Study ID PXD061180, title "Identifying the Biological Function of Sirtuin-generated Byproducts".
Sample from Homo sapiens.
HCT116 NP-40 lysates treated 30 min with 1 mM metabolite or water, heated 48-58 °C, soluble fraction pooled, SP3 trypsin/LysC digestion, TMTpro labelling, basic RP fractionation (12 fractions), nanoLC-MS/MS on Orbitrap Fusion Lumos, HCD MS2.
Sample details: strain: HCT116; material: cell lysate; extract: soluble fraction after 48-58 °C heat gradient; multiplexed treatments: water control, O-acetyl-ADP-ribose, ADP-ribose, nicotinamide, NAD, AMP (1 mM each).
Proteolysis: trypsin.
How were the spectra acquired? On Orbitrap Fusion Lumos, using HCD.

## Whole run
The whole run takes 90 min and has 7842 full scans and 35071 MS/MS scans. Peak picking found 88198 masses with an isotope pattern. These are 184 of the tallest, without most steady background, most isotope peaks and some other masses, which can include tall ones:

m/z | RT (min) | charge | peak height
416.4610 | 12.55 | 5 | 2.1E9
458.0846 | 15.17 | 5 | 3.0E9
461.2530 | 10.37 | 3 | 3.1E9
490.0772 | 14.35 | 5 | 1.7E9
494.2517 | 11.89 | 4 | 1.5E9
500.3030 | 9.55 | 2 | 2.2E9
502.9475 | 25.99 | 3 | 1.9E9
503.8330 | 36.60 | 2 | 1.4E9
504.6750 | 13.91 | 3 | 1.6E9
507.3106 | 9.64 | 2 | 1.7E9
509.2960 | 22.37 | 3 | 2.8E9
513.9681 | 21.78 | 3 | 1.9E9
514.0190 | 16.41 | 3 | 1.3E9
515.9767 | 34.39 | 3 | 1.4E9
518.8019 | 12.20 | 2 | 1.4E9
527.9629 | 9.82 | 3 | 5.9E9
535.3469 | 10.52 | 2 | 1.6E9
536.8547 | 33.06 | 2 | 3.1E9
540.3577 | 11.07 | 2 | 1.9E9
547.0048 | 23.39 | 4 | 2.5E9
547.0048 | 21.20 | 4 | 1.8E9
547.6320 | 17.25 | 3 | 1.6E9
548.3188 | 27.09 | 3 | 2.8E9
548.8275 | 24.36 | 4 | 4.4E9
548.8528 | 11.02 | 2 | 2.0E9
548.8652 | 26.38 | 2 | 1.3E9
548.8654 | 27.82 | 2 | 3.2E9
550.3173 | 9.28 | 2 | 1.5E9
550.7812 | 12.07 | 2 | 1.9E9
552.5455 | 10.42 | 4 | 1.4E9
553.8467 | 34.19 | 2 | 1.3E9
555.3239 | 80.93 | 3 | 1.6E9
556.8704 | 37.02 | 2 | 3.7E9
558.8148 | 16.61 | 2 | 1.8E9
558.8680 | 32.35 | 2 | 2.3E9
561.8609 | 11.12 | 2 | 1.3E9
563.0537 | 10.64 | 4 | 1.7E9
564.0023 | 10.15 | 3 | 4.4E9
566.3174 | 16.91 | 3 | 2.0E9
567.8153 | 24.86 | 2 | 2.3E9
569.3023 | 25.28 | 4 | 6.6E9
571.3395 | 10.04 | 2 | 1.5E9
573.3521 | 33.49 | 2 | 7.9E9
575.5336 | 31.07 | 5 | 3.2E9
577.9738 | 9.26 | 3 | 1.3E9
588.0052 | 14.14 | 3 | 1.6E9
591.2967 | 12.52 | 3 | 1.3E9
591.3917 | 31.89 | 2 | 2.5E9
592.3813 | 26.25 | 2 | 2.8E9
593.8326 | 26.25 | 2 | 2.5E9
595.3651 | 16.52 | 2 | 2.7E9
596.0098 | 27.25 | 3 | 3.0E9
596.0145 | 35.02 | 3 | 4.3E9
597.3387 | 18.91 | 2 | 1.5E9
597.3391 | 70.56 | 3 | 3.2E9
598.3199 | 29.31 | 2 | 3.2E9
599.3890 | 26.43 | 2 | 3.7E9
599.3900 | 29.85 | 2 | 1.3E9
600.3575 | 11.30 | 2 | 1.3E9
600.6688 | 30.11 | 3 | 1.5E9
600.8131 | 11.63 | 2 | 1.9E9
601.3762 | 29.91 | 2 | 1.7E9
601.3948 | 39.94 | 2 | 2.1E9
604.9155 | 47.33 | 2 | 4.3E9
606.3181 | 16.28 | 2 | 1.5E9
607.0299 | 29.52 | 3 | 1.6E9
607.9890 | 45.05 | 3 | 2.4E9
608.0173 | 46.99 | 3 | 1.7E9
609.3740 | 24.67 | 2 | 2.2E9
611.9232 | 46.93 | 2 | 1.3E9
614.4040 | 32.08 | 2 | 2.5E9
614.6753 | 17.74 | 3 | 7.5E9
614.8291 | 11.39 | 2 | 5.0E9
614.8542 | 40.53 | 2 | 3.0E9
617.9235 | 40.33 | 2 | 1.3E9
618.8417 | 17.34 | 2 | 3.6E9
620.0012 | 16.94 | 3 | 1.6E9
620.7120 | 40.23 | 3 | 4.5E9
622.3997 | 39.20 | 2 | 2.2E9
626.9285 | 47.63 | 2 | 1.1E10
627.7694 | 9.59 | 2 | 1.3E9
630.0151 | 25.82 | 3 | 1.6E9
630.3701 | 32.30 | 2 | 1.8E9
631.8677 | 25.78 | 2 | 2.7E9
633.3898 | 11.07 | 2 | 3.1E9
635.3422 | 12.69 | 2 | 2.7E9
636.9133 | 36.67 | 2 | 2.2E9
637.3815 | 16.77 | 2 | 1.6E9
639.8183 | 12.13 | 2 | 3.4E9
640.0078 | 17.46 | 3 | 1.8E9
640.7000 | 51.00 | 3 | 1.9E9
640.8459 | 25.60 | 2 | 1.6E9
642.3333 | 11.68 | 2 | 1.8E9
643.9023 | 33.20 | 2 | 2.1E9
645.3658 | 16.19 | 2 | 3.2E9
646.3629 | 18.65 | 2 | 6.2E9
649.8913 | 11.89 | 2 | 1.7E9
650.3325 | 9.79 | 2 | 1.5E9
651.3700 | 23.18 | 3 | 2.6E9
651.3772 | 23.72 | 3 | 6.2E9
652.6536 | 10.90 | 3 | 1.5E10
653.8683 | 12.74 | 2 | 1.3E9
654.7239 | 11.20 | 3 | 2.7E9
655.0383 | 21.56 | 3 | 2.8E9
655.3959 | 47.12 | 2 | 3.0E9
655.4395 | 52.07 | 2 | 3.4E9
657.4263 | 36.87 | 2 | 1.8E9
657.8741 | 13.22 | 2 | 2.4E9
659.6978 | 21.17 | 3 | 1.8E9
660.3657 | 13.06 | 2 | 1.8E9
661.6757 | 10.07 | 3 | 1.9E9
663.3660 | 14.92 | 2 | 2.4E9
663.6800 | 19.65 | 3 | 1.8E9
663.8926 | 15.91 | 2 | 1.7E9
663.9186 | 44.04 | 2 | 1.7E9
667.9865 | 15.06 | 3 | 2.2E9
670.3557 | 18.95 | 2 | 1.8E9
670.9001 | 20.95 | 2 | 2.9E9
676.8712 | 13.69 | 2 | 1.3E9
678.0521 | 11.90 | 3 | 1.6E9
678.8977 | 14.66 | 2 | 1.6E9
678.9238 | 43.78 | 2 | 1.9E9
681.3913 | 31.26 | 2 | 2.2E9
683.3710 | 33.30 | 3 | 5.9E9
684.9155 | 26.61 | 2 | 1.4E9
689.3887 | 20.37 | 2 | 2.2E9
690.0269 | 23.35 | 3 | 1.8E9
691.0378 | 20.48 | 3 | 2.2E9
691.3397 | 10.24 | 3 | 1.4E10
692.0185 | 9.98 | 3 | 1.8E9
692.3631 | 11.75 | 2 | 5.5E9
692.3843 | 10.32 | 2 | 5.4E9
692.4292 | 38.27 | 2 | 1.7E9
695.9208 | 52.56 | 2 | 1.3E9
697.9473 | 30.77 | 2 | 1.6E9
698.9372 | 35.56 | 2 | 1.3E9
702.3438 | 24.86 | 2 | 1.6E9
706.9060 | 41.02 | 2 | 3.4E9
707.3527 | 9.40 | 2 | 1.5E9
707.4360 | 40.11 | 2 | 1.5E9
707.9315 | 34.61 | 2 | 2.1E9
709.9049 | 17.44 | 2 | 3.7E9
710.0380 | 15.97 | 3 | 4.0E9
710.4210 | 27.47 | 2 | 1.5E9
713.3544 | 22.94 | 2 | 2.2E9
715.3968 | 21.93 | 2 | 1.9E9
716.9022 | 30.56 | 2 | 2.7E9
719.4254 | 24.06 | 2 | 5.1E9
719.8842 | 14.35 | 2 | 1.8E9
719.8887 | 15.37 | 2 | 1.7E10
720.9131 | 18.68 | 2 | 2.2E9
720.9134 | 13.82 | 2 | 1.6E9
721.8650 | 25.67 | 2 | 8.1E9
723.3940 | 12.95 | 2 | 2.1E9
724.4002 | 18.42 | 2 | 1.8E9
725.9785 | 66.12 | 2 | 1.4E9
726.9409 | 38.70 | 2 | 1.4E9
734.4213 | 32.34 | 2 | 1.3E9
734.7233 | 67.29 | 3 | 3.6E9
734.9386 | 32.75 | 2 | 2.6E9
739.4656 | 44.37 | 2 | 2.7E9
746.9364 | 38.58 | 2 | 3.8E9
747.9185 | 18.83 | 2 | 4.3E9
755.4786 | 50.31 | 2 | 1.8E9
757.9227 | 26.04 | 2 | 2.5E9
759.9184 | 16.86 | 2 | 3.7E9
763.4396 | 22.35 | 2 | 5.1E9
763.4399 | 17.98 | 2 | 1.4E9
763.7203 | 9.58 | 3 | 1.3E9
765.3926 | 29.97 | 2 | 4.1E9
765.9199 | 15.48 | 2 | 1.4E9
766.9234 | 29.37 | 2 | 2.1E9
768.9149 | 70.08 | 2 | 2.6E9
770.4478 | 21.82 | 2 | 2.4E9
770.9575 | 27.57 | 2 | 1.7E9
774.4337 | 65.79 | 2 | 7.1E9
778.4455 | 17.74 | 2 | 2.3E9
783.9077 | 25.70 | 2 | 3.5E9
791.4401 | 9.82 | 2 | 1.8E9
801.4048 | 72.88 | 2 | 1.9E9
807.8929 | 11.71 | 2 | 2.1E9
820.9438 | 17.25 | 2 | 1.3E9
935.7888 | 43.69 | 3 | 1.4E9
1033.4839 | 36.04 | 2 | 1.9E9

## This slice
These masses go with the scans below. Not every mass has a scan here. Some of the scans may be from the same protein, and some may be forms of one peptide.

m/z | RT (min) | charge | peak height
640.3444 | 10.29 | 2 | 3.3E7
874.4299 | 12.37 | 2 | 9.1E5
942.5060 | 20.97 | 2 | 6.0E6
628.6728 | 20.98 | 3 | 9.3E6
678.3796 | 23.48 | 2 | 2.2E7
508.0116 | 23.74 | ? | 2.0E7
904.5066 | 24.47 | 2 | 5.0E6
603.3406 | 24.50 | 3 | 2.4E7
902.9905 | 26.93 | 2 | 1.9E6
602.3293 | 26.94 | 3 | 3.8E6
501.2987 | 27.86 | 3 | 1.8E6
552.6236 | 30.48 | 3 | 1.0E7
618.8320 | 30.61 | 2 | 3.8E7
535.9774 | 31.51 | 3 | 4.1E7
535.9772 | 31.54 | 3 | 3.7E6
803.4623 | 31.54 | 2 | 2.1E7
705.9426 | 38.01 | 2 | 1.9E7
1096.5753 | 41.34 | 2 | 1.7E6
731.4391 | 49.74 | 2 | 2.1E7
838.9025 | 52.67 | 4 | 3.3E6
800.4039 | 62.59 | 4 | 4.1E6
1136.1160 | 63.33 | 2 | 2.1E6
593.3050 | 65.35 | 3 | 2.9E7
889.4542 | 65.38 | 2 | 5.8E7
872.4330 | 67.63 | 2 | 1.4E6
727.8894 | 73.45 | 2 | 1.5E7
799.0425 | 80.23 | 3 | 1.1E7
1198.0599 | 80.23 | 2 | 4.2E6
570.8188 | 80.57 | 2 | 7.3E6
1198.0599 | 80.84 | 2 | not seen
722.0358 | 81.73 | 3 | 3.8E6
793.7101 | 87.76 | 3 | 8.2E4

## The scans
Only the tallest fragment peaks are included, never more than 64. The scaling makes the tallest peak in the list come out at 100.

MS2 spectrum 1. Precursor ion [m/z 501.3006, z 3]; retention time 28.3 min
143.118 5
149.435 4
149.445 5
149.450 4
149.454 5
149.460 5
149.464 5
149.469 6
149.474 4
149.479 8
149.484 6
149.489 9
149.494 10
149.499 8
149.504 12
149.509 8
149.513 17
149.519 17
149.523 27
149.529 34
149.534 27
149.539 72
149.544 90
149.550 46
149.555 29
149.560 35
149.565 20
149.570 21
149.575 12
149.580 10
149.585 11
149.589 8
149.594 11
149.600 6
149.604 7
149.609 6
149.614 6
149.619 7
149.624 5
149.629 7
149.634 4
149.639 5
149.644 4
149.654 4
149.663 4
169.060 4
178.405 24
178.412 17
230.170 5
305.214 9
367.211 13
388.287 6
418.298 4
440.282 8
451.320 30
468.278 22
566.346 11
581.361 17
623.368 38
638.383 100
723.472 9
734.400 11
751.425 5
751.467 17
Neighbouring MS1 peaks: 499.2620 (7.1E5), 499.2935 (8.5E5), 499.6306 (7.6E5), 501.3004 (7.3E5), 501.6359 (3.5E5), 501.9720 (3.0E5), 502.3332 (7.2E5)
Marked peaks:
cleaved tag 305.214
y4-H2O(2+) 367.211
a1 440.282
y1 451.320
b1 468.278
y2 566.346
b2 581.361
y3 623.368
b3 638.383
a4 723.472
y4-NH3 734.400
y4 751.425
b4 751.467
Best match: [+304.2071]-YLGIQGDK[+304.2071]
Chance of being right: 99%
Source protein: Thioredoxin reductase 3 (TXNRD3, Q86VQ6)

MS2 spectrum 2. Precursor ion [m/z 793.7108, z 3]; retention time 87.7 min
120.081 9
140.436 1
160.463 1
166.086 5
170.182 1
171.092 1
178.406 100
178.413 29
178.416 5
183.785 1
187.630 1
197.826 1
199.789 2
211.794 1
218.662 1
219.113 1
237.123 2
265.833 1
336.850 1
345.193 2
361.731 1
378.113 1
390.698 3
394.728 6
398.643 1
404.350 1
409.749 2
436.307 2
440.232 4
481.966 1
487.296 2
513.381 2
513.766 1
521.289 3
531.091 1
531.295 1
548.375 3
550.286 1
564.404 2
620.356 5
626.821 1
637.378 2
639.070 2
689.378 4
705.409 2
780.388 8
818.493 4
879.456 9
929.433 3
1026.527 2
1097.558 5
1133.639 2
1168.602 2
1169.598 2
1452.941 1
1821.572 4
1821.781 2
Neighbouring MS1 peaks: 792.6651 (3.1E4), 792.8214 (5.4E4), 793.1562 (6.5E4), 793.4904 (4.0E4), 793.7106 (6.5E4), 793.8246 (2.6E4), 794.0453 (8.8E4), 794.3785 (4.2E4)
Marked peaks:
imm. F 120.081
y1 166.086
y2-H2O 219.113
y2 237.123
b2 521.289
b3 620.356
b4 780.388
b5 879.456
b6 1026.527
b7 1097.558
b8 1168.602
b8+i 1169.598
Best match: [+304.2071]-TDVC[+57.0215]VFAAQEDLETMQAF
Chance of being right: 99%
Source protein: eIF5-mimic protein 2 (BZW1, Q7L1Q6)

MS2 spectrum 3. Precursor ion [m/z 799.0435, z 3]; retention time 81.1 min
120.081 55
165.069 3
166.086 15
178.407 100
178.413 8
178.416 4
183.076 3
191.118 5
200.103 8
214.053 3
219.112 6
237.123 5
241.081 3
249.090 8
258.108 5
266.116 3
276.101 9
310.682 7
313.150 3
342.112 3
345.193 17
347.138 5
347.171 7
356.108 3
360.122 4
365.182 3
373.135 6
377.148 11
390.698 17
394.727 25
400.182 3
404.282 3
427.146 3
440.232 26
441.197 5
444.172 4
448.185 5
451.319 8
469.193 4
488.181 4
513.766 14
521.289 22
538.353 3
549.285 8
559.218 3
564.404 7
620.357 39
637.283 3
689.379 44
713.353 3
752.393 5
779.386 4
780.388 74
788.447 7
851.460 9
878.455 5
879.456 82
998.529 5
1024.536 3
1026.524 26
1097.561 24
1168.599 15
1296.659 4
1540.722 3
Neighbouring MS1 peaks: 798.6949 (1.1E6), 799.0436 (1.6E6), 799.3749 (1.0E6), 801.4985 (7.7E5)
Against scan 2, this peptide measures about 16.00 Da heavier. The peaks in common include that scan's b3, b4, b5, b6, b7, b8, y1 and y2.
Marked peaks:
imm. F 120.081
y1 166.086
internal AQ 200.103
y2-H2O 219.112
y2 237.123
internal TM[+15.9949] 249.090
internal QE 258.108
internal M[+15.9949]Q 276.101
internal M[+15.9949]QA 347.138
y3-H2O 347.171
y3 365.182
internal QED 373.135
internal TM[+15.9949]Q 377.148
internal AAQE 400.182
internal AQED 444.172
internal TM[+15.9949]QA 448.185
b2 521.289
b3 620.357
a4 752.393
b4 780.388
a5 851.460
b5 879.456
a6 998.529
b6 1026.524
b7 1097.561
b8 1168.599
b9 1296.659
b11 1540.722
Best match: [+304.2071]-TDVC[+57.0215]VFAAQEDLETM[+15.9949]QAF
Chance of being right: 99%
Source protein: eIF5-mimic protein 2 (BZW1, Q7L1Q6)

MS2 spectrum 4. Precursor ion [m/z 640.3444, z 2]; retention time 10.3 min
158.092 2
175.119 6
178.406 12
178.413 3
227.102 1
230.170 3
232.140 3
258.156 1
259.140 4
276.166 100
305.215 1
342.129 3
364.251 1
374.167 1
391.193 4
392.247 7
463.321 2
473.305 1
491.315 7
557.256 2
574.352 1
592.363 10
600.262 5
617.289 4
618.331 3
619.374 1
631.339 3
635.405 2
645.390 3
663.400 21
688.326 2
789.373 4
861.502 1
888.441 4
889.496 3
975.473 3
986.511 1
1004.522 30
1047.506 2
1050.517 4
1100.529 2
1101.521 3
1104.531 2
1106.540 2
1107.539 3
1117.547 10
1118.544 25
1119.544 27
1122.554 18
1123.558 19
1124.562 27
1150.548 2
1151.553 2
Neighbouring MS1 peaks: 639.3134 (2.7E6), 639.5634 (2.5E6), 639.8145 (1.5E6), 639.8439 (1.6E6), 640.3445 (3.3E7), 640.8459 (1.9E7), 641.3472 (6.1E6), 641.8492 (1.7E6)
Marked peaks:
y1-NH3 158.092
y1 175.119
internal PE 227.102
y2-H2O 258.156
y2-NH3 259.140
y2 276.166
cleaved tag 305.215
internal PED 342.129
a1 364.251
y3-NH3 374.167
y3 391.193
b1 392.247
a2 463.321
b2-H2O 473.305
b2 491.315
b3-H2O 574.352
b3 592.363
y5-NH3 600.262
y5 617.289
precursor-H2O(2+) 631.339
a4 635.405
b4-H2O 645.390
b4 663.400
y6 688.326
y7 789.373
a6 861.502
y8 888.441
b6 889.496
b7-H2O 986.511
b7 1004.522
Best match: [+304.2071]-SVTAPEDTR
Chance of being right: 99%
Source protein: Phosphomannomutase 2 (PMM2, O15305)

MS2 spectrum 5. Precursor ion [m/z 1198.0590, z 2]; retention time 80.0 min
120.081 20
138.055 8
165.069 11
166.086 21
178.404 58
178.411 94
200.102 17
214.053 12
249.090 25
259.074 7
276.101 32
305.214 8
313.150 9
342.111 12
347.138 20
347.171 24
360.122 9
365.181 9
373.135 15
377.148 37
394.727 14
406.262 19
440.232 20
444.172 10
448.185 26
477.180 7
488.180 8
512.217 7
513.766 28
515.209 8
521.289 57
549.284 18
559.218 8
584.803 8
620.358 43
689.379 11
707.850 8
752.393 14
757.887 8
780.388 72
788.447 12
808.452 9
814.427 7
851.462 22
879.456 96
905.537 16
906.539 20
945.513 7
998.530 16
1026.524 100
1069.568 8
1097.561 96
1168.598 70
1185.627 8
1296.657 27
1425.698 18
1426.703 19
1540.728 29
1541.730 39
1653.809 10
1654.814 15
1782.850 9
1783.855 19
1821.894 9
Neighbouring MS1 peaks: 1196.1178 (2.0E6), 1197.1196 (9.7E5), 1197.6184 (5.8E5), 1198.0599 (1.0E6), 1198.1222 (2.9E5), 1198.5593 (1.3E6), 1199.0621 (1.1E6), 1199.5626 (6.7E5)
Same neutral mass as scan 3, in a different charge state. Shared peaks include scan 3's b5, b6, b7, b8, b9, b11, y1 and y3.
Marked peaks:
imm. F 120.081
y1 166.086
internal AQ 200.102
internal TM[+15.9949] 249.090
internal M[+15.9949]Q 276.101
cleaved tag 305.214
internal M[+15.9949]QA 347.138
y3-H2O 347.171
y3 365.181
internal QED 373.135
internal TM[+15.9949]Q 377.148
b1 406.262
internal AQED 444.172
internal TM[+15.9949]QA 448.185
y4 512.217
b2 521.289
b3 620.358
a4 752.393
b4 780.388
a5 851.462
b5 879.456
a6 998.530
b6 1026.524
a7 1069.568
b7 1097.561
b8 1168.598
b9 1296.657
b10 1425.698
b10+i 1426.703
b11 1540.728
b11+i 1541.730
b12 1653.809
b12+i 1654.814
b13 1782.850
Best match: [+304.2071]-TDVC[+57.0215]VFAAQEDLETM[+15.9949]QAF
Chance of being right: 99%
Source protein: eIF5-mimic protein 2 (BZW1, Q7L1Q6)

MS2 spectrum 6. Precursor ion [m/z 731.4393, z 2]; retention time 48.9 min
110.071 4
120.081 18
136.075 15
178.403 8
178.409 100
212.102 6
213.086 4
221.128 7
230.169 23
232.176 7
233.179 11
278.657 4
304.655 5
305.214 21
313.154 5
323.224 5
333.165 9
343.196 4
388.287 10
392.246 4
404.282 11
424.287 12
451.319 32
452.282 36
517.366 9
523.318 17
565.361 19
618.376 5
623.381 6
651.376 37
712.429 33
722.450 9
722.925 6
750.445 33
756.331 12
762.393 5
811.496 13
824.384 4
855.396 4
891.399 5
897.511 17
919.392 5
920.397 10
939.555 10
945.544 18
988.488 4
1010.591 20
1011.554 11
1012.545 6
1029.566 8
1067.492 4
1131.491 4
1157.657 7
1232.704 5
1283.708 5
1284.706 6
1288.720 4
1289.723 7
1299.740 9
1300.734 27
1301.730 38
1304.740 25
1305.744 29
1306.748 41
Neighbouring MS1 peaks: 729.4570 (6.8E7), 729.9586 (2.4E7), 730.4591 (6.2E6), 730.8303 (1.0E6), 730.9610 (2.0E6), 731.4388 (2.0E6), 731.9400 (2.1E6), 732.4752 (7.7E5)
Marked peaks:
imm. F 120.081
cleaved tag 305.214
a1 424.287
y1 451.319
b1 452.282
b2 523.318
y2 565.361
a3 623.381
b3 651.376
y3 712.429
a4 722.450
precursor-NH3(2+) 722.925
b4 750.445
y4 811.496
b5 897.511
y5 939.555
y6 1010.591
b6 1011.554
Best match: [+304.2071]-FAQVFNK[+304.2071]
Chance of being right: 99%
Source protein: eIF5-mimic protein 2 (BZW1, Q7L1Q6)

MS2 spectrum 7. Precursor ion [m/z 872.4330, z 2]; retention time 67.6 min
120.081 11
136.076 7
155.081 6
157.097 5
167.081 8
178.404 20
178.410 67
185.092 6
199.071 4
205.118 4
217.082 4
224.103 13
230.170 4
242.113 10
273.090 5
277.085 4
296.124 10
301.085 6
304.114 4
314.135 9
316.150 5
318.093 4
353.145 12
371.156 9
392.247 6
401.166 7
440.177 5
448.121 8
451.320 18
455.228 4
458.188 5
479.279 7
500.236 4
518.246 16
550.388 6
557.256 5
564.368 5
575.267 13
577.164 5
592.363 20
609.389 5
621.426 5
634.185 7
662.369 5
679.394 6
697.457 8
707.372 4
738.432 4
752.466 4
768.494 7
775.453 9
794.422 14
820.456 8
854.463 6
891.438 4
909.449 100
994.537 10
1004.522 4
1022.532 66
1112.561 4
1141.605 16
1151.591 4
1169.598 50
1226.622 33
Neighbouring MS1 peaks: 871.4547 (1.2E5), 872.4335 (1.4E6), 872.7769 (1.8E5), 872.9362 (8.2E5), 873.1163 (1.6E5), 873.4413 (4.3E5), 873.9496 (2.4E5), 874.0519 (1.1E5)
Marked peaks:
imm. F 120.081
internal GP 155.081
internal PS-CO 157.097
internal PS-H2O 167.081
internal PS 185.092
internal SE-H2O 199.071
y2 205.118
internal SE 217.082
internal GPS-H2O 224.103
internal GPS 242.113
internal PSE-H2O 296.124
internal SES 304.114
internal PSE 314.135
y3-H2O 316.150
internal SDD 318.093
internal GPSE 371.156
b1 392.247
internal PSES 401.166
b2 479.279
y5-H2O 500.236
y5 518.246
y6-H2O 557.256
a3 564.368
y6 575.267
b3 592.363
b4 679.394
b5 794.422
b6-H2O 891.438
b6 909.449
a7 994.537
b7-H2O 1004.522
b7 1022.532
a8 1141.605
b8-H2O 1151.591
b8 1169.598
b9 1226.622
Best match: [+304.2071]-SSISDDLFGPSESV
Chance of being right: 99%
Source protein: PDZ domain-containing protein 8 (PDZD8, Q8NEN9)

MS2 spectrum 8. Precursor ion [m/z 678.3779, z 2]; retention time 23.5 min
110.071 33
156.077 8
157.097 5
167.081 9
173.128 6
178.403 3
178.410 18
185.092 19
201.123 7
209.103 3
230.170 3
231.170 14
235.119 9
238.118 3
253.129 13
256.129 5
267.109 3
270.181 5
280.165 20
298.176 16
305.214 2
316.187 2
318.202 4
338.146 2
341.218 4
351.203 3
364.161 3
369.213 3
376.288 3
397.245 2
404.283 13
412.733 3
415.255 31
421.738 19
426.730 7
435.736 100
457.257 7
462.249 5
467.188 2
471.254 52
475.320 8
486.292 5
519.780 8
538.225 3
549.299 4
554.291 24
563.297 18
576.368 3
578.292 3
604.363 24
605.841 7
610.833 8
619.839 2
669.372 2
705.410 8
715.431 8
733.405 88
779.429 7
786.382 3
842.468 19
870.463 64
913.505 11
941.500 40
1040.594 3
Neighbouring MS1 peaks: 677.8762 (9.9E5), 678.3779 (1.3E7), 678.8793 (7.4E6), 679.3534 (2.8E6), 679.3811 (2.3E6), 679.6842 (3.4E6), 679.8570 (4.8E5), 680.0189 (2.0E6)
Marked peaks:
imm. H 110.071
internal PS-CO 157.097
internal PS-H2O 167.081
internal SI-CO 173.128
internal PS 185.092
internal SI 201.123
internal HA 209.103
y2 231.170
internal APS-H2O 238.118
internal APS 256.129
internal EH 267.109
internal PSI-H2O 280.165
internal PSI 298.176
cleaved tag 305.214
y3 318.202
internal EHA 338.146
internal APSI 369.213
a1 376.288
y4-H2O 397.245
b1 404.283
y4 415.255
b5-H2O(2+) 426.730
b5(2+) 435.736
b6-H2O(2+) 462.249
internal AEEH 467.188
b6(2+) 471.254
b2 475.320
y5 486.292
b7(2+) 519.780
b8-H2O(2+) 554.291
b8(2+) 563.297
a3 576.368
b3 604.363
b9-H2O(2+) 610.833
b9(2+) 619.839
precursor-H2O(2+) 669.372
a4 705.410
b4 733.405
a5 842.468
b5 870.463
a6 913.505
b6 941.500
Best match: [+304.2071]-VAEEHAPSIV
Chance of being right: 99%
Source protein: 26S proteasome regulatory subunit 4 (PSMC1, P62191)

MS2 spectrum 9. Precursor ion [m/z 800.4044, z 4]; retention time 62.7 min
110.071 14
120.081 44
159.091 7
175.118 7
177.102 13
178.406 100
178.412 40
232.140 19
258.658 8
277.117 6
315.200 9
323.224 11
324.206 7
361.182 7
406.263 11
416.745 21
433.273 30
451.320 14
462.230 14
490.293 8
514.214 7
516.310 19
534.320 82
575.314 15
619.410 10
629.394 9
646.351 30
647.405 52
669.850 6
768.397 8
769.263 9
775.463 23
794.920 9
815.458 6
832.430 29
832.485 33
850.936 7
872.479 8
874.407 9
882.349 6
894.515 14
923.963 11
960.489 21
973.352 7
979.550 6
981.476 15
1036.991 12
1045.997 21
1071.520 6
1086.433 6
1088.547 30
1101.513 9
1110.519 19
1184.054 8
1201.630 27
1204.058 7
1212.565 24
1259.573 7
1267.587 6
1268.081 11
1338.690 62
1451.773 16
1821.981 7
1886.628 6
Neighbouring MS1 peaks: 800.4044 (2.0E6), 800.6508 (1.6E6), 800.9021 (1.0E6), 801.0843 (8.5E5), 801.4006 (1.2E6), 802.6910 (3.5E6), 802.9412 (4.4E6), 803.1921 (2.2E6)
Marked peaks:
imm. H 110.071
imm. F 120.081
imm. W 159.091
y1 175.118
y2 232.140
internal FE 277.117
y3 361.182
b1 433.273
y4 462.230
b2-H2O 516.310
b2 534.320
y5 575.314
a3 619.410
b3-H2O 629.394
y6 646.351
b3 647.405
y11(2+) 669.850
b4 775.463
y13(2+) 794.920
b5-NH3 815.458
y7 832.430
b5 832.485
y14-NH3(2+) 850.936
b12(2+) 874.407
y15(2+) 923.963
y8 960.489
b6 979.550
y16(2+) 981.476
y17-H2O(2+) 1036.991
y17(2+) 1045.997
y9-NH3 1071.520
y9 1088.547
y18-H2O(2+) 1101.513
y18(2+) 1110.519
y19(2+) 1184.054
y10 1201.630
y20-NH3(2+) 1204.058
y20(2+) 1212.565
y21-H2O(2+) 1267.587
y21-NH3(2+) 1268.081
y11 1338.690
y12 1451.773
Best match: [+304.2071]-QTLQGFEEDEEHIHIQQWALTEGR
Chance of being right: 90%
Source protein: PDZ domain-containing protein 8 (PDZD8, Q8NEN9)

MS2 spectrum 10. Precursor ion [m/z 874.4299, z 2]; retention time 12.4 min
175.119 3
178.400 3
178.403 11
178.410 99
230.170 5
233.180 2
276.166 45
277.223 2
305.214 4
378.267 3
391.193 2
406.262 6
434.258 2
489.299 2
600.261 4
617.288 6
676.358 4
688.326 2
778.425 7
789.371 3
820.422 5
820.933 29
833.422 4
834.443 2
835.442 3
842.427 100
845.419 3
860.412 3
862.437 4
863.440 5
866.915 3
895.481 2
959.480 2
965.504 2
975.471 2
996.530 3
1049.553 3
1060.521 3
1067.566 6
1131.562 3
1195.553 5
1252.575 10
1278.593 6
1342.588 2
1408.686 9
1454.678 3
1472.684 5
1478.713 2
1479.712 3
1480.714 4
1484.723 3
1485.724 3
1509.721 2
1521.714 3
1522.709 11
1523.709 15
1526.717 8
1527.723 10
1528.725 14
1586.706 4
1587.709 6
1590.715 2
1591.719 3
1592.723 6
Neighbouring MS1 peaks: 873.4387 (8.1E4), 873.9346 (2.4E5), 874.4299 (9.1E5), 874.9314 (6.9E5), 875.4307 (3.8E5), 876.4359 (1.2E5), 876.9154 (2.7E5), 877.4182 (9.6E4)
Relative to scan 4, the neutral mass is about 468.17 Da heavier. The peaks in common include scan 4's y1, y2, y3, y5, y6 and y7. Shifted by that mass: that scan's b1 to 860.412 (b5 here), b2 to 959.480 (b6 here), b3 to 1060.521 (b7 here), b4 to 1131.562 (b8 here), b7 to 1472.684 (b11 here).
Marked peaks:
y1 175.119
y2 276.166
cleaved tag 305.214
a1 378.267
y3 391.193
b1 406.262
b2-CH4SO 489.299
y5-NH3 600.261
y5 617.288
y6 688.326
y7 789.371
precursor-CH4SO(2+) 842.427
b5 860.412
b6-CH4SO 895.481
b6 959.480
y9 975.471
b7-CH4SO 996.530
b7 1060.521
b8-CH4SO 1067.566
b8 1131.562
y11 1195.553
y12-CH4SO 1278.593
y12 1342.588
b11-CH4SO 1408.686
b11-H2O 1454.678
b11 1472.684
Best match: [+304.2071]-TM[+15.9949]GYSVTAPEDTR
Chance of being right: 99%
Source protein: Phosphomannomutase 2 (PMM2, O15305)

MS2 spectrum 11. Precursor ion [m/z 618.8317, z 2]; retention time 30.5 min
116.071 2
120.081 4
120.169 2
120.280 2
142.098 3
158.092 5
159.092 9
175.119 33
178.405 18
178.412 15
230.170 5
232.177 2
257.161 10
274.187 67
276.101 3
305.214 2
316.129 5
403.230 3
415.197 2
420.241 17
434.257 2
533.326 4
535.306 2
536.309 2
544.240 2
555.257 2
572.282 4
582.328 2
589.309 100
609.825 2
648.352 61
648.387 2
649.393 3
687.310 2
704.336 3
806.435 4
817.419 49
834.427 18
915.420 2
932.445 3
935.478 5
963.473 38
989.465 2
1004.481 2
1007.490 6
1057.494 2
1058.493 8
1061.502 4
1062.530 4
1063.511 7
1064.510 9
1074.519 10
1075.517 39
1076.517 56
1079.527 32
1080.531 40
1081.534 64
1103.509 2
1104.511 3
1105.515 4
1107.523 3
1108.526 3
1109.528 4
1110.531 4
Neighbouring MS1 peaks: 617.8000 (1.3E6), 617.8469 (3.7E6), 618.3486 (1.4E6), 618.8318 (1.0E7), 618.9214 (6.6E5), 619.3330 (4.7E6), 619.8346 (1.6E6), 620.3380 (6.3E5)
Marked peaks:
y1-NH3 158.092
imm. W 159.092
y1 175.119
y2-NH3 257.161
y2 274.187
cleaved tag 305.214
internal WE 316.129
y3 403.230
internal LDW 415.197
b1 420.241
b2 533.326
internal LDWE 544.240
y4-NH3 572.282
y4 589.309
precursor-H2O(2+) 609.825
b3 648.352
y5-NH3 687.310
y5 704.336
a4 806.435
y6 817.419
b4 834.427
a5 935.478
b5 963.473
Best match: [+304.2071]-DLDWEVR
Chance of being right: 99%
Source protein: Integrator complex assembly factor BRAT1 (BRAT1, Q6PJG6)

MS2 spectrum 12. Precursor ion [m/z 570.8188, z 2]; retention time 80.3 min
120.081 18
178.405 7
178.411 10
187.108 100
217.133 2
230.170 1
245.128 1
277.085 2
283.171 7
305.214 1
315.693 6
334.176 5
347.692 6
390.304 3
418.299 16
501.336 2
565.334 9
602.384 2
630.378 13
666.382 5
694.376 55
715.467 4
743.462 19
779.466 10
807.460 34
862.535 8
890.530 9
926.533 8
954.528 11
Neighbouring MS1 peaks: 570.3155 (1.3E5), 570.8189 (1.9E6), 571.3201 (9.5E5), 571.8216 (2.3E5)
Marked peaks:
imm. F 120.081
y2 187.108
internal FP-CO 217.133
internal FP 245.128
internal M[+15.9949]E 277.085
cleaved tag 305.214
y3 334.176
a1 390.304
b1 418.299
b2-CH4SO 501.336
b2 565.334
b3-CH4SO 630.378
a3 666.382
b3 694.376
b4-CH4SO 743.462
a4 779.466
b4 807.460
b5-CH4SO 890.530
a5 926.533
b5 954.528
Best match: [+304.2071]-LM[+15.9949]ELFPA
Chance of being right: 98%
Source protein: eIF5-mimic protein 2 (BZW1, Q7L1Q6)

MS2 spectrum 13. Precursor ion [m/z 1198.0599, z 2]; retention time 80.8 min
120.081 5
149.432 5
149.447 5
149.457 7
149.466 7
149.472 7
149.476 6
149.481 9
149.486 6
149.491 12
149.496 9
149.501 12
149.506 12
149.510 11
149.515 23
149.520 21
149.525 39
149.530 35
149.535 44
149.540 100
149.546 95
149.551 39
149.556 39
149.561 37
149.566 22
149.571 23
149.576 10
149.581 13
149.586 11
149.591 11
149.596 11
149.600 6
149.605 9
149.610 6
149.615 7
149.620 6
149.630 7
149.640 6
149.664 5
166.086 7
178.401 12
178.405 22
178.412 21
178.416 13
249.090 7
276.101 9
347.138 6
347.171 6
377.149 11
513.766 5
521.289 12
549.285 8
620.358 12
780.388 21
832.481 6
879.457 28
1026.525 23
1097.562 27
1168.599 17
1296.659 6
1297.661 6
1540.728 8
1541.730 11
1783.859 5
The same precursor as scan 5. Recurring here: that scan's b4, b5, b6, b7, b8, b9, b11 and y1.
Marked peaks:
imm. F 120.081
y1 166.086
y3-H2O 347.171
b2 521.289
b3 620.358
b4 780.388
b5 879.457
b6 1026.525
b7 1097.562
b8 1168.599
b9 1296.659
b9+i 1297.661
b11 1540.728
b11+i 1541.730
Best match: [+304.2071]-TDVC[+57.0215]VFAAQEDLETM[+15.9949]QAF
Chance of being right: 99%
Source protein: eIF5-mimic protein 2 (BZW1, Q7L1Q6)

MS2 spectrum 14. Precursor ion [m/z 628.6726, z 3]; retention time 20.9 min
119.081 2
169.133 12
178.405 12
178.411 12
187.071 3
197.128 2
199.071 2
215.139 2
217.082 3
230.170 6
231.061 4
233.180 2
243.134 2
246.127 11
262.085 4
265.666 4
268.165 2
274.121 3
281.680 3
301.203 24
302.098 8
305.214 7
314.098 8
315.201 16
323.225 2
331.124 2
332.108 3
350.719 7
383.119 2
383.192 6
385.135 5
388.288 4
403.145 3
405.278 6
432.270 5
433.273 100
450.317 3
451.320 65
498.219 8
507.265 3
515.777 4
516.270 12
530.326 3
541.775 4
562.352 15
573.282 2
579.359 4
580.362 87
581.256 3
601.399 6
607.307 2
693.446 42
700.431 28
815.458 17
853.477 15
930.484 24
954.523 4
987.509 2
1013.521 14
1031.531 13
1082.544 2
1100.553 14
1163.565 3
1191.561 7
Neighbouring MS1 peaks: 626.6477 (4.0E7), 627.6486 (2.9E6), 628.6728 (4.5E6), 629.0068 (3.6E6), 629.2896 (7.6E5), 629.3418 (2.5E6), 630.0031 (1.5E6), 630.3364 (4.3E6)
Marked peaks:
internal PV-CO 169.133
internal AD 187.071
internal PV 197.128
internal DT-H2O 199.071
internal LE-CO 215.139
internal DT 217.082
internal DD 231.061
internal LE 243.134
internal C[+57.0215]L-CO 246.127
internal TC[+57.0215] 262.085
internal PVA 268.165
internal C[+57.0215]L 274.121
y2-H2O(2+) 281.680
internal ADD 302.098
cleaved tag 305.214
internal DDT-H2O 314.098
internal DDT 332.108
internal PVAD 383.192
internal ADDT 403.145
a1 405.278
b1 433.273
y1 451.320
internal PVADD 498.219
b2 530.326
y2-H2O 562.352
y2 580.362
a3 601.399
y3 693.446
b4 700.431
b5 815.458
y4 853.477
b6 930.484
y5 954.523
b7-H2O 1013.521
b7 1031.531
a8 1163.565
b8 1191.561
Best match: [+304.2071]-QPVADDTC[+57.0215]LEK[+304.2071]
Chance of being right: 99%
Source protein: Integrator complex assembly factor BRAT1 (BRAT1, Q6PJG6)

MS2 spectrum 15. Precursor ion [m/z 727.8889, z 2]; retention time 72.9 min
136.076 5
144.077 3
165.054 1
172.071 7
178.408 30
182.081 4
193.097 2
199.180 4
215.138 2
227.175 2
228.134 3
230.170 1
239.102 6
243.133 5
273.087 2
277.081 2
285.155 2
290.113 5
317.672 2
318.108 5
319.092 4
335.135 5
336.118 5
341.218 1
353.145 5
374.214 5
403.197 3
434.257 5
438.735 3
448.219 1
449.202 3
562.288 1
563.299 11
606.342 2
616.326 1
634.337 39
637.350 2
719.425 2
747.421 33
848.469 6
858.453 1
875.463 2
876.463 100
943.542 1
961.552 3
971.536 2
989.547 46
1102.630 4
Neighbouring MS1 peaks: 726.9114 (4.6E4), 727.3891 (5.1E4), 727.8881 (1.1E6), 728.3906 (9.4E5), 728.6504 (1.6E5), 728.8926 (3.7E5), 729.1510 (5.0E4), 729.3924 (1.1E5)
Marked peaks:
imm. Y 136.076
internal NG-CO 144.077
internal NG 172.071
y1 182.081
internal LI-CO 199.180
internal LE-CO 215.138
internal LI 227.175
internal IN 228.134
y2 239.102
internal LE 243.133
internal ING 285.155
y3-H2O 335.135
y3-NH3 336.118
internal LIN 341.218
y3 353.145
b1 434.257
y4-H2O 448.219
y4-NH3 449.202
y5-NH3 562.288
b2 563.299
a3 606.342
b3-H2O 616.326
b3 634.337
a4 719.425
b4 747.421
a5 848.469
b5-H2O 858.453
b5 876.463
a6 961.552
b6-H2O 971.536
b6 989.547
b7 1102.630
Best match: [+304.2071]-EEALELINGY
Chance of being right: 99%
Source protein: Peptidyl-prolyl cis-trans isomerase NIMA-interacting 1 (PIN1, Q13526)

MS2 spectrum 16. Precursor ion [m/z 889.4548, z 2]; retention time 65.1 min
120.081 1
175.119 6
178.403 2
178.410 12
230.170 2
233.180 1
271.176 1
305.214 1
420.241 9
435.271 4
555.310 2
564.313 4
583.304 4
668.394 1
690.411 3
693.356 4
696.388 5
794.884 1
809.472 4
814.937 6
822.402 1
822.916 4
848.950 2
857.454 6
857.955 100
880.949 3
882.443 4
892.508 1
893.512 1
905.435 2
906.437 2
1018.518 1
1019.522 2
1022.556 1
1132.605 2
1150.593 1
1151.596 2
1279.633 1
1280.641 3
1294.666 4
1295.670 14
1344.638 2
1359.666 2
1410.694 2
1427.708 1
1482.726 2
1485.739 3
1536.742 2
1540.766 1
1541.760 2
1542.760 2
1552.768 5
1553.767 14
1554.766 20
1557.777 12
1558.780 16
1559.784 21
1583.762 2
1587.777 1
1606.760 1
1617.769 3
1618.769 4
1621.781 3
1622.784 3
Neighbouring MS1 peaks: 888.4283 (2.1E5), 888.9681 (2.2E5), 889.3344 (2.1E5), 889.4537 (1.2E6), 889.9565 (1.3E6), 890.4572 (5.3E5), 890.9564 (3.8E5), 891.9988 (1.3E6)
Marked peaks:
imm. F 120.081
y1 175.119
y2-NH3 271.176
cleaved tag 305.214
b1 420.241
y3 435.271
a2 555.310
y4 564.313
b2 583.304
a3 668.394
y5 693.356
b3 696.388
b4 809.472
y6 822.402
precursor-CH4SO(2+) 857.454
b5-CH4SO 892.508
b5-CH4SO+i 893.512
y7-CH4SO 905.435
y8-CH4SO 1018.518
b7-CH4SO 1150.593
b7-CH4SO+i 1151.596
b8-CH4SO 1279.633
y10-CH4SO 1294.666
Best match: [+304.2071]-DYLLM[+15.9949]EEEFIR
Chance of being right: 90%
Source protein: 26S proteasome regulatory subunit 4 (PSMC1, P62191)

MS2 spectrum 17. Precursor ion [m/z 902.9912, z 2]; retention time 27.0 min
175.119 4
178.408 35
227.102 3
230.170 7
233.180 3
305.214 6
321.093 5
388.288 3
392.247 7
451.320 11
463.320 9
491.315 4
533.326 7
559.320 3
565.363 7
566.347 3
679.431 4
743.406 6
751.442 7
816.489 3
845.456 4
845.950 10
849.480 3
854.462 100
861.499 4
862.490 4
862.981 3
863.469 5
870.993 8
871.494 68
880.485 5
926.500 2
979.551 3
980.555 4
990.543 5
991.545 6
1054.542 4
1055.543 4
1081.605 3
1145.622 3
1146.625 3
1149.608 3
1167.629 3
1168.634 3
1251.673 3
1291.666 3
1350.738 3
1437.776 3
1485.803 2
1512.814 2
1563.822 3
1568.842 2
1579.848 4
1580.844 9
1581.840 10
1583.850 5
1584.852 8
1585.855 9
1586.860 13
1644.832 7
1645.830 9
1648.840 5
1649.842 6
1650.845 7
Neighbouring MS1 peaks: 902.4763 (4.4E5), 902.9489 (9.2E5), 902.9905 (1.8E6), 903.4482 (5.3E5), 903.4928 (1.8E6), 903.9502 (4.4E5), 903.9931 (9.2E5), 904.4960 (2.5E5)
Marked peaks:
cleaved tag 305.214
b1 392.247
y1 451.320
a2 463.320
b2 491.315
y2 565.363
y3 751.442
b6-CH4SO 861.499
precursor-CH4SO(2+) 870.993
y4 880.485
y5 979.551
b7-CH4SO 990.543
b7-CH4SO+i 991.545
b7 1054.542
b7+i 1055.543
y7 1167.629
y7+i 1168.634
Best match: [+304.2071]-SVM[+15.9949]STVEWNK[+304.2071]
Chance of being right: 90%
Source protein: eIF5-mimic protein 2 (BZW1, Q7L1Q6)

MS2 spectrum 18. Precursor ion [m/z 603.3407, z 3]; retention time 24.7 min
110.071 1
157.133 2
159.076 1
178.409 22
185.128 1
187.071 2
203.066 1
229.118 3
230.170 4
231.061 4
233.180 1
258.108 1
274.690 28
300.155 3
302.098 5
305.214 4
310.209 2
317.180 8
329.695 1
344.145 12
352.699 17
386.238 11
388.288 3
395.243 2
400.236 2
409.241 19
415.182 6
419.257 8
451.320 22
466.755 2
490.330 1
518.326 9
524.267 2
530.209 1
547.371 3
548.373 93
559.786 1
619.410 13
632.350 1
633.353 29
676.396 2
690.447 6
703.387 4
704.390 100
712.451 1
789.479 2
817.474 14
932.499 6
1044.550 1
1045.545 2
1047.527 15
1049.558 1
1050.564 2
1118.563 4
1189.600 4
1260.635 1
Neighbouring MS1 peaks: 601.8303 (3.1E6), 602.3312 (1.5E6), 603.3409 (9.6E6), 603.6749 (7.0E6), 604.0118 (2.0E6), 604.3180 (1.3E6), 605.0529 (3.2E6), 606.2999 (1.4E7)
Marked peaks:
internal AI-CO 157.133
internal DA-CO 159.076
internal AI 185.128
internal DA 187.071
internal DD-CO 203.066
internal ID 229.118
internal DD 231.061
internal DAA 258.108
y2(2+) 274.690
internal DAI 300.155
internal DDA 302.098
cleaved tag 305.214
y3(2+) 310.209
internal IDD 344.145
internal DAID 415.182
b1 419.257
y1 451.320
a2 490.330
b2 518.326
y2 548.373
y3 619.410
b3 633.353
a4 676.396
y4 690.447
b4 704.390
a5 789.479
b5 817.474
b6 932.499
b7 1047.527
b8 1118.563
b9 1189.600
b10 1260.635
Best match: [+304.2071]-NVDAIDDAAAPK[+304.2071]
Chance of being right: 99%
Source protein: PDZ domain-containing protein 8 (PDZD8, Q8NEN9)

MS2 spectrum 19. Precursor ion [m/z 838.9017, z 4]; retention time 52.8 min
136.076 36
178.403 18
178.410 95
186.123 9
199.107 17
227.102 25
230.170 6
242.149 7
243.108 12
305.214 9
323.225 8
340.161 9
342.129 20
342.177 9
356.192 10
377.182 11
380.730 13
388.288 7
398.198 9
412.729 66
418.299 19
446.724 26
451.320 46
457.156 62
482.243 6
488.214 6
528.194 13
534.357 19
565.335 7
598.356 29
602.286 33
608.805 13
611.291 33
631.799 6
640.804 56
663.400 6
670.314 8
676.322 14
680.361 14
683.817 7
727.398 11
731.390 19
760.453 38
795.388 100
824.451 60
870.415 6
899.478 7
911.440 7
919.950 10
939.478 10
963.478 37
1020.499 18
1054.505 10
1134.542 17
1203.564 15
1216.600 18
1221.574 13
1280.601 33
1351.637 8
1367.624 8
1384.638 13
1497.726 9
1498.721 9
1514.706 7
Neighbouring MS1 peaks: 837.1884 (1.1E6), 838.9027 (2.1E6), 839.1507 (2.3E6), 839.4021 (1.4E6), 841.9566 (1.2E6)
Marked peaks: nothing assigned
Best match: no peptide assigned

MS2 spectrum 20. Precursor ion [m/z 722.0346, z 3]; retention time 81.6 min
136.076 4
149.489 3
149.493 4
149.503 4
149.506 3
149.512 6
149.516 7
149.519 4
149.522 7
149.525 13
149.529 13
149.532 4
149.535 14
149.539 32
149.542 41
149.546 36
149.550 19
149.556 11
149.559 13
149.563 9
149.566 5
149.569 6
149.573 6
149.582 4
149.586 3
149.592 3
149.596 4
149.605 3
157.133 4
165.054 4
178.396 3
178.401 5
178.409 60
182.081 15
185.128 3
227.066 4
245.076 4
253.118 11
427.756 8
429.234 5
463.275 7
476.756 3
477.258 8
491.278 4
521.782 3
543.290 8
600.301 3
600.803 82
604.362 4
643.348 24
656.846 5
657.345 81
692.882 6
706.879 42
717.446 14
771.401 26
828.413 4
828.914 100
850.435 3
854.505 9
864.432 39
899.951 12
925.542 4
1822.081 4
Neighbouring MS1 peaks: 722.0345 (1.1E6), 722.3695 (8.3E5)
Marked peaks:
imm. Y 136.076
internal AI-CO 157.133
y1 182.081
internal AI 185.128
internal ED-H2O 227.066
internal ED 245.076
y2 253.118
b5(2+) 427.756
b6(2+) 463.275
b2 491.278
b7(2+) 543.290
b8(2+) 600.803
b3 604.362
b9(2+) 657.345
b10(2+) 706.879
b4 717.446
b11(2+) 771.401
y15-H2O(2+) 828.413
b12(2+) 828.914
b5 854.505
b13(2+) 864.432
b14(2+) 899.951
b6 925.542
Best match: [+304.2071]-ADIIHAC[+57.0215]DIVEDAAIAY
Chance of being right: 99%
Source protein: Phenylalanine--tRNA ligase beta subunit (FARSB, Q9NSD9)

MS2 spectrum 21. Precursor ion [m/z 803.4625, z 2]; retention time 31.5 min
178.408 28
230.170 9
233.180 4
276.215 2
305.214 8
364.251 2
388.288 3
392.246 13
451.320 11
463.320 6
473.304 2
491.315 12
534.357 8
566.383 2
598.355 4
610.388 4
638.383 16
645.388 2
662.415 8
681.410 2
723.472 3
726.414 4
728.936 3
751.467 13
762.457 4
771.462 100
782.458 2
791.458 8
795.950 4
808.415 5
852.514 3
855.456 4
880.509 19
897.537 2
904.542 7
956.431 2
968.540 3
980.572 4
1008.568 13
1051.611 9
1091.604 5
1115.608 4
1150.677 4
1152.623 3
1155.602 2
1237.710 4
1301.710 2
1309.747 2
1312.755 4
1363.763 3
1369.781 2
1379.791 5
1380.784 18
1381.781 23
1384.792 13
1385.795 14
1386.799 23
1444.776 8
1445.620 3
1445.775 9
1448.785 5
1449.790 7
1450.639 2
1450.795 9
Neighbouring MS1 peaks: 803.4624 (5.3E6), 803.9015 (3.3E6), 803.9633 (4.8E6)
Marked peaks:
cleaved tag 305.214
a1 364.251
b1 392.246
y1 451.320
a2 463.320
b2-H2O 473.304
b2 491.315
y2-CH4SO 534.357
y2 598.355
a3 610.388
b3 638.383
y3-CH4SO 662.415
a4 723.472
y3 726.414
b4 751.467
precursor-CH4SO(2+) 771.462
y4-CH4SO 791.458
a5 852.514
y4 855.456
b5 880.509
y5-CH4SO 904.542
y5 968.540
a6 980.572
b6 1008.568
y6-CH4SO 1051.611
b7-CH4SO 1091.604
y6 1115.608
y7-CH4SO 1150.677
b7 1155.602
Best match: [+304.2071]-SVFLEQM[+15.9949]K[+304.2071]
Chance of being right: 99%
Source protein: eIF5-mimic protein 2 (BZW1, Q7L1Q6)

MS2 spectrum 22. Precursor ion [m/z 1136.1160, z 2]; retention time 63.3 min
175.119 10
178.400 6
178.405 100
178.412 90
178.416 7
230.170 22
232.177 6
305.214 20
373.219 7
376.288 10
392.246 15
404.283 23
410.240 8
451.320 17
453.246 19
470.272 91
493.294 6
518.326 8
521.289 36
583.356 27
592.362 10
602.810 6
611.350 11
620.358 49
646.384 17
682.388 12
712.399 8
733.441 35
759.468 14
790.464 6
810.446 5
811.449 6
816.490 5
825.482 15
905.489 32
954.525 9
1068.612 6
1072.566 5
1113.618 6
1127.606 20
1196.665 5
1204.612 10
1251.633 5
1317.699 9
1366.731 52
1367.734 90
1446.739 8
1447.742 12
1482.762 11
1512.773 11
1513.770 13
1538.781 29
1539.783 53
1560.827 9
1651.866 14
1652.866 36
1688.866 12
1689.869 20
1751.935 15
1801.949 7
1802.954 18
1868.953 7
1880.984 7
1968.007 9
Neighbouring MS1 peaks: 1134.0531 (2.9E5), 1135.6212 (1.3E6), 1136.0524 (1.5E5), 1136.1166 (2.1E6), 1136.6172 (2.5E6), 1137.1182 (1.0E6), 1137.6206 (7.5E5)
Marked peaks:
y1 175.119
cleaved tag 305.214
y3 373.219
b1 392.246
y4-NH3 453.246
y4 470.272
a2 493.294
b2 521.289
y5 583.356
a3 592.362
b3 620.358
y6 712.399
b4 733.441
b5 790.464
y7 825.482
b6 905.489
y8 954.525
precursor-NH3(2+) 1127.606
b9 1204.612
b10 1317.699
y12 1366.731
b11 1446.739
b11+i 1447.742
y14 1538.781
y14+i 1539.783
y15 1651.866
b13 1688.866
b13+i 1689.869
b14 1801.949
b15-H2O 1880.984
Best match: [+304.2071]-SEVIGDGNQIEIEIPPTR
Chance of being right: 99%
Source protein: Phenylalanine--tRNA ligase beta subunit (FARSB, Q9NSD9)

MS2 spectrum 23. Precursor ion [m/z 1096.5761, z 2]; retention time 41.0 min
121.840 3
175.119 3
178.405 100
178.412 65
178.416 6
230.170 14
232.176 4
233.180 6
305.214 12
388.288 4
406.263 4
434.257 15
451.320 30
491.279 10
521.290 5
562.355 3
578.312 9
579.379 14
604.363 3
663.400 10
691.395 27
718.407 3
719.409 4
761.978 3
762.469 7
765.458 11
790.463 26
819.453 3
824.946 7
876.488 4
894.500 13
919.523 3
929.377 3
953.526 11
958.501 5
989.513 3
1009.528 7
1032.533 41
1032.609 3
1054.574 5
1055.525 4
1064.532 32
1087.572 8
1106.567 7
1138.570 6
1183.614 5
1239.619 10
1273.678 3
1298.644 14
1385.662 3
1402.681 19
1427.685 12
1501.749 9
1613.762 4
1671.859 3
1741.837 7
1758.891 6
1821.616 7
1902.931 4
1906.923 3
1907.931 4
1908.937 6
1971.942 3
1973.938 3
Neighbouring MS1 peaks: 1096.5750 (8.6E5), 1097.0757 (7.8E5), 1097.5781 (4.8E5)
Marked peaks:
cleaved tag 305.214
a1 406.263
b1 434.257
y1 451.320
b2 521.290
y2-NH3 562.355
b3 578.312
y2 579.379
a4 663.400
b4 691.395
a5 762.469
y3 765.458
b5 790.463
y4-H2O 876.488
y4 894.500
b6 953.526
y5 1009.528
b7 1054.574
precursor-H2O(2+) 1087.572
y6 1138.570
b8 1183.614
y7 1239.619
b9 1298.644
y8-NH3 1385.662
y8 1402.681
b10 1427.685
y9 1501.749
b11 1613.762
y11 1671.859
b12 1741.837
y12 1758.891
Best match: [+304.2071]-ESGLVYTEDEWQK[+304.2071]
Chance of being right: 99%
Source protein: OTU domain-containing protein 7B (OTUD7B, Q6GQQ9)

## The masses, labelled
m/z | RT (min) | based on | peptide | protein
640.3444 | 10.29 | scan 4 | [+304.2071]-SVTAPEDTR | PMM2
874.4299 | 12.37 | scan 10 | [+304.2071]-TM[+15.9949]GYSVTAPEDTR | PMM2
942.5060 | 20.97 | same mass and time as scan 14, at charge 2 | [+304.2071]-QPVADDTC[+57.0215]LEK[+304.2071] | BRAT1
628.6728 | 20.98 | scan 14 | [+304.2071]-QPVADDTC[+57.0215]LEK[+304.2071] | BRAT1
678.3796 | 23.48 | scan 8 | [+304.2071]-VAEEHAPSIV | PSMC1
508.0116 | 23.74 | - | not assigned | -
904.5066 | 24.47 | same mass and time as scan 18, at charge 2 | [+304.2071]-NVDAIDDAAAPK[+304.2071] | PDZD8
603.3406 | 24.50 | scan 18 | [+304.2071]-NVDAIDDAAAPK[+304.2071] | PDZD8
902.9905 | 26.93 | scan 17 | [+304.2071]-SVM[+15.9949]STVEWNK[+304.2071] | BZW1
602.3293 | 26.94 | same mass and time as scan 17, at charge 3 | [+304.2071]-SVM[+15.9949]STVEWNK[+304.2071] | BZW1
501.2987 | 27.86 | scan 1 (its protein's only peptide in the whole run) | [+304.2071]-YLGIQGDK[+304.2071] | TXNRD3 (rests on one peptide)
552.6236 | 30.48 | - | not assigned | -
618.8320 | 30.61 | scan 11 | [+304.2071]-DLDWEVR | BRAT1
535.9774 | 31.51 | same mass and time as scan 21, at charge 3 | [+304.2071]-SVFLEQM[+15.9949]K[+304.2071] | BZW1
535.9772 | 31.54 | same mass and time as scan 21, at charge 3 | [+304.2071]-SVFLEQM[+15.9949]K[+304.2071] | BZW1
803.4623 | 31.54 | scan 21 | [+304.2071]-SVFLEQM[+15.9949]K[+304.2071] | BZW1
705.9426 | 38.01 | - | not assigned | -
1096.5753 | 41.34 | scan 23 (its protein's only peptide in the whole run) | [+304.2071]-ESGLVYTEDEWQK[+304.2071] | OTUD7B (rests on one peptide)
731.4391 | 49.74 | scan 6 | [+304.2071]-FAQVFNK[+304.2071] | BZW1
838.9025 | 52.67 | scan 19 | not assigned | -
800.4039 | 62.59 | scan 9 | [+304.2071]-QTLQGFEEDEEHIHIQQWALTEGR | PDZD8
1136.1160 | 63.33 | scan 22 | [+304.2071]-SEVIGDGNQIEIEIPPTR | FARSB
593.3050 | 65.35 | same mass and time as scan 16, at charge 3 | [+304.2071]-DYLLM[+15.9949]EEEFIR | PSMC1
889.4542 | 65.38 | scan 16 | [+304.2071]-DYLLM[+15.9949]EEEFIR | PSMC1
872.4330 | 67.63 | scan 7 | [+304.2071]-SSISDDLFGPSESV | PDZD8
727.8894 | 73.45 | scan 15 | [+304.2071]-EEALELINGY | PIN1
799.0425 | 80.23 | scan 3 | [+304.2071]-TDVC[+57.0215]VFAAQEDLETM[+15.9949]QAF | BZW1
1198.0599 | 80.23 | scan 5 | [+304.2071]-TDVC[+57.0215]VFAAQEDLETM[+15.9949]QAF | BZW1
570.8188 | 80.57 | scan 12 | [+304.2071]-LM[+15.9949]ELFPA | BZW1
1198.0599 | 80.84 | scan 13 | [+304.2071]-TDVC[+57.0215]VFAAQEDLETM[+15.9949]QAF | BZW1
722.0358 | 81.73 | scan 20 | [+304.2071]-ADIIHAC[+57.0215]DIVEDAAIAY | FARSB
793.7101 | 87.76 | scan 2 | [+304.2071]-TDVC[+57.0215]VFAAQEDLETMQAF | BZW1

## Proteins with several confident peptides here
- Scans 2, 3, 5, 6, 12, 13, 17 and 21: 5 peptides of eIF5-mimic protein 2 (BZW1, Q7L1Q6). These scans cover residues 93-116, 215-221, 299-308 and 391-398 of its 419 residues.
- Scans 4 and 10: 2 peptides of Phosphomannomutase 2 (PMM2, O15305). These scans cover residues 226-238 of its 246 residues.
- Scans 7, 9 and 18: 3 peptides of PDZ domain-containing protein 8 (PDZD8, Q8NEN9). These scans cover residues 299-322, 638-649 and 1141-1154 of its 1154 residues.
- Scans 8 and 16: 2 peptides of 26S proteasome regulatory subunit 4 (PSMC1, P62191). These scans cover residues 70-80 and 273-282 of its 440 residues.
- Scans 11 and 14: 2 peptides of Integrator complex assembly factor BRAT1 (BRAT1, Q6PJG6). These scans cover residues 21-31 and 645-651 of its 821 residues.
- Scans 20 and 22: 2 peptides of Phenylalanine--tRNA ligase beta subunit (FARSB, Q9NSD9). These scans cover residues 338-372 of its 589 residues.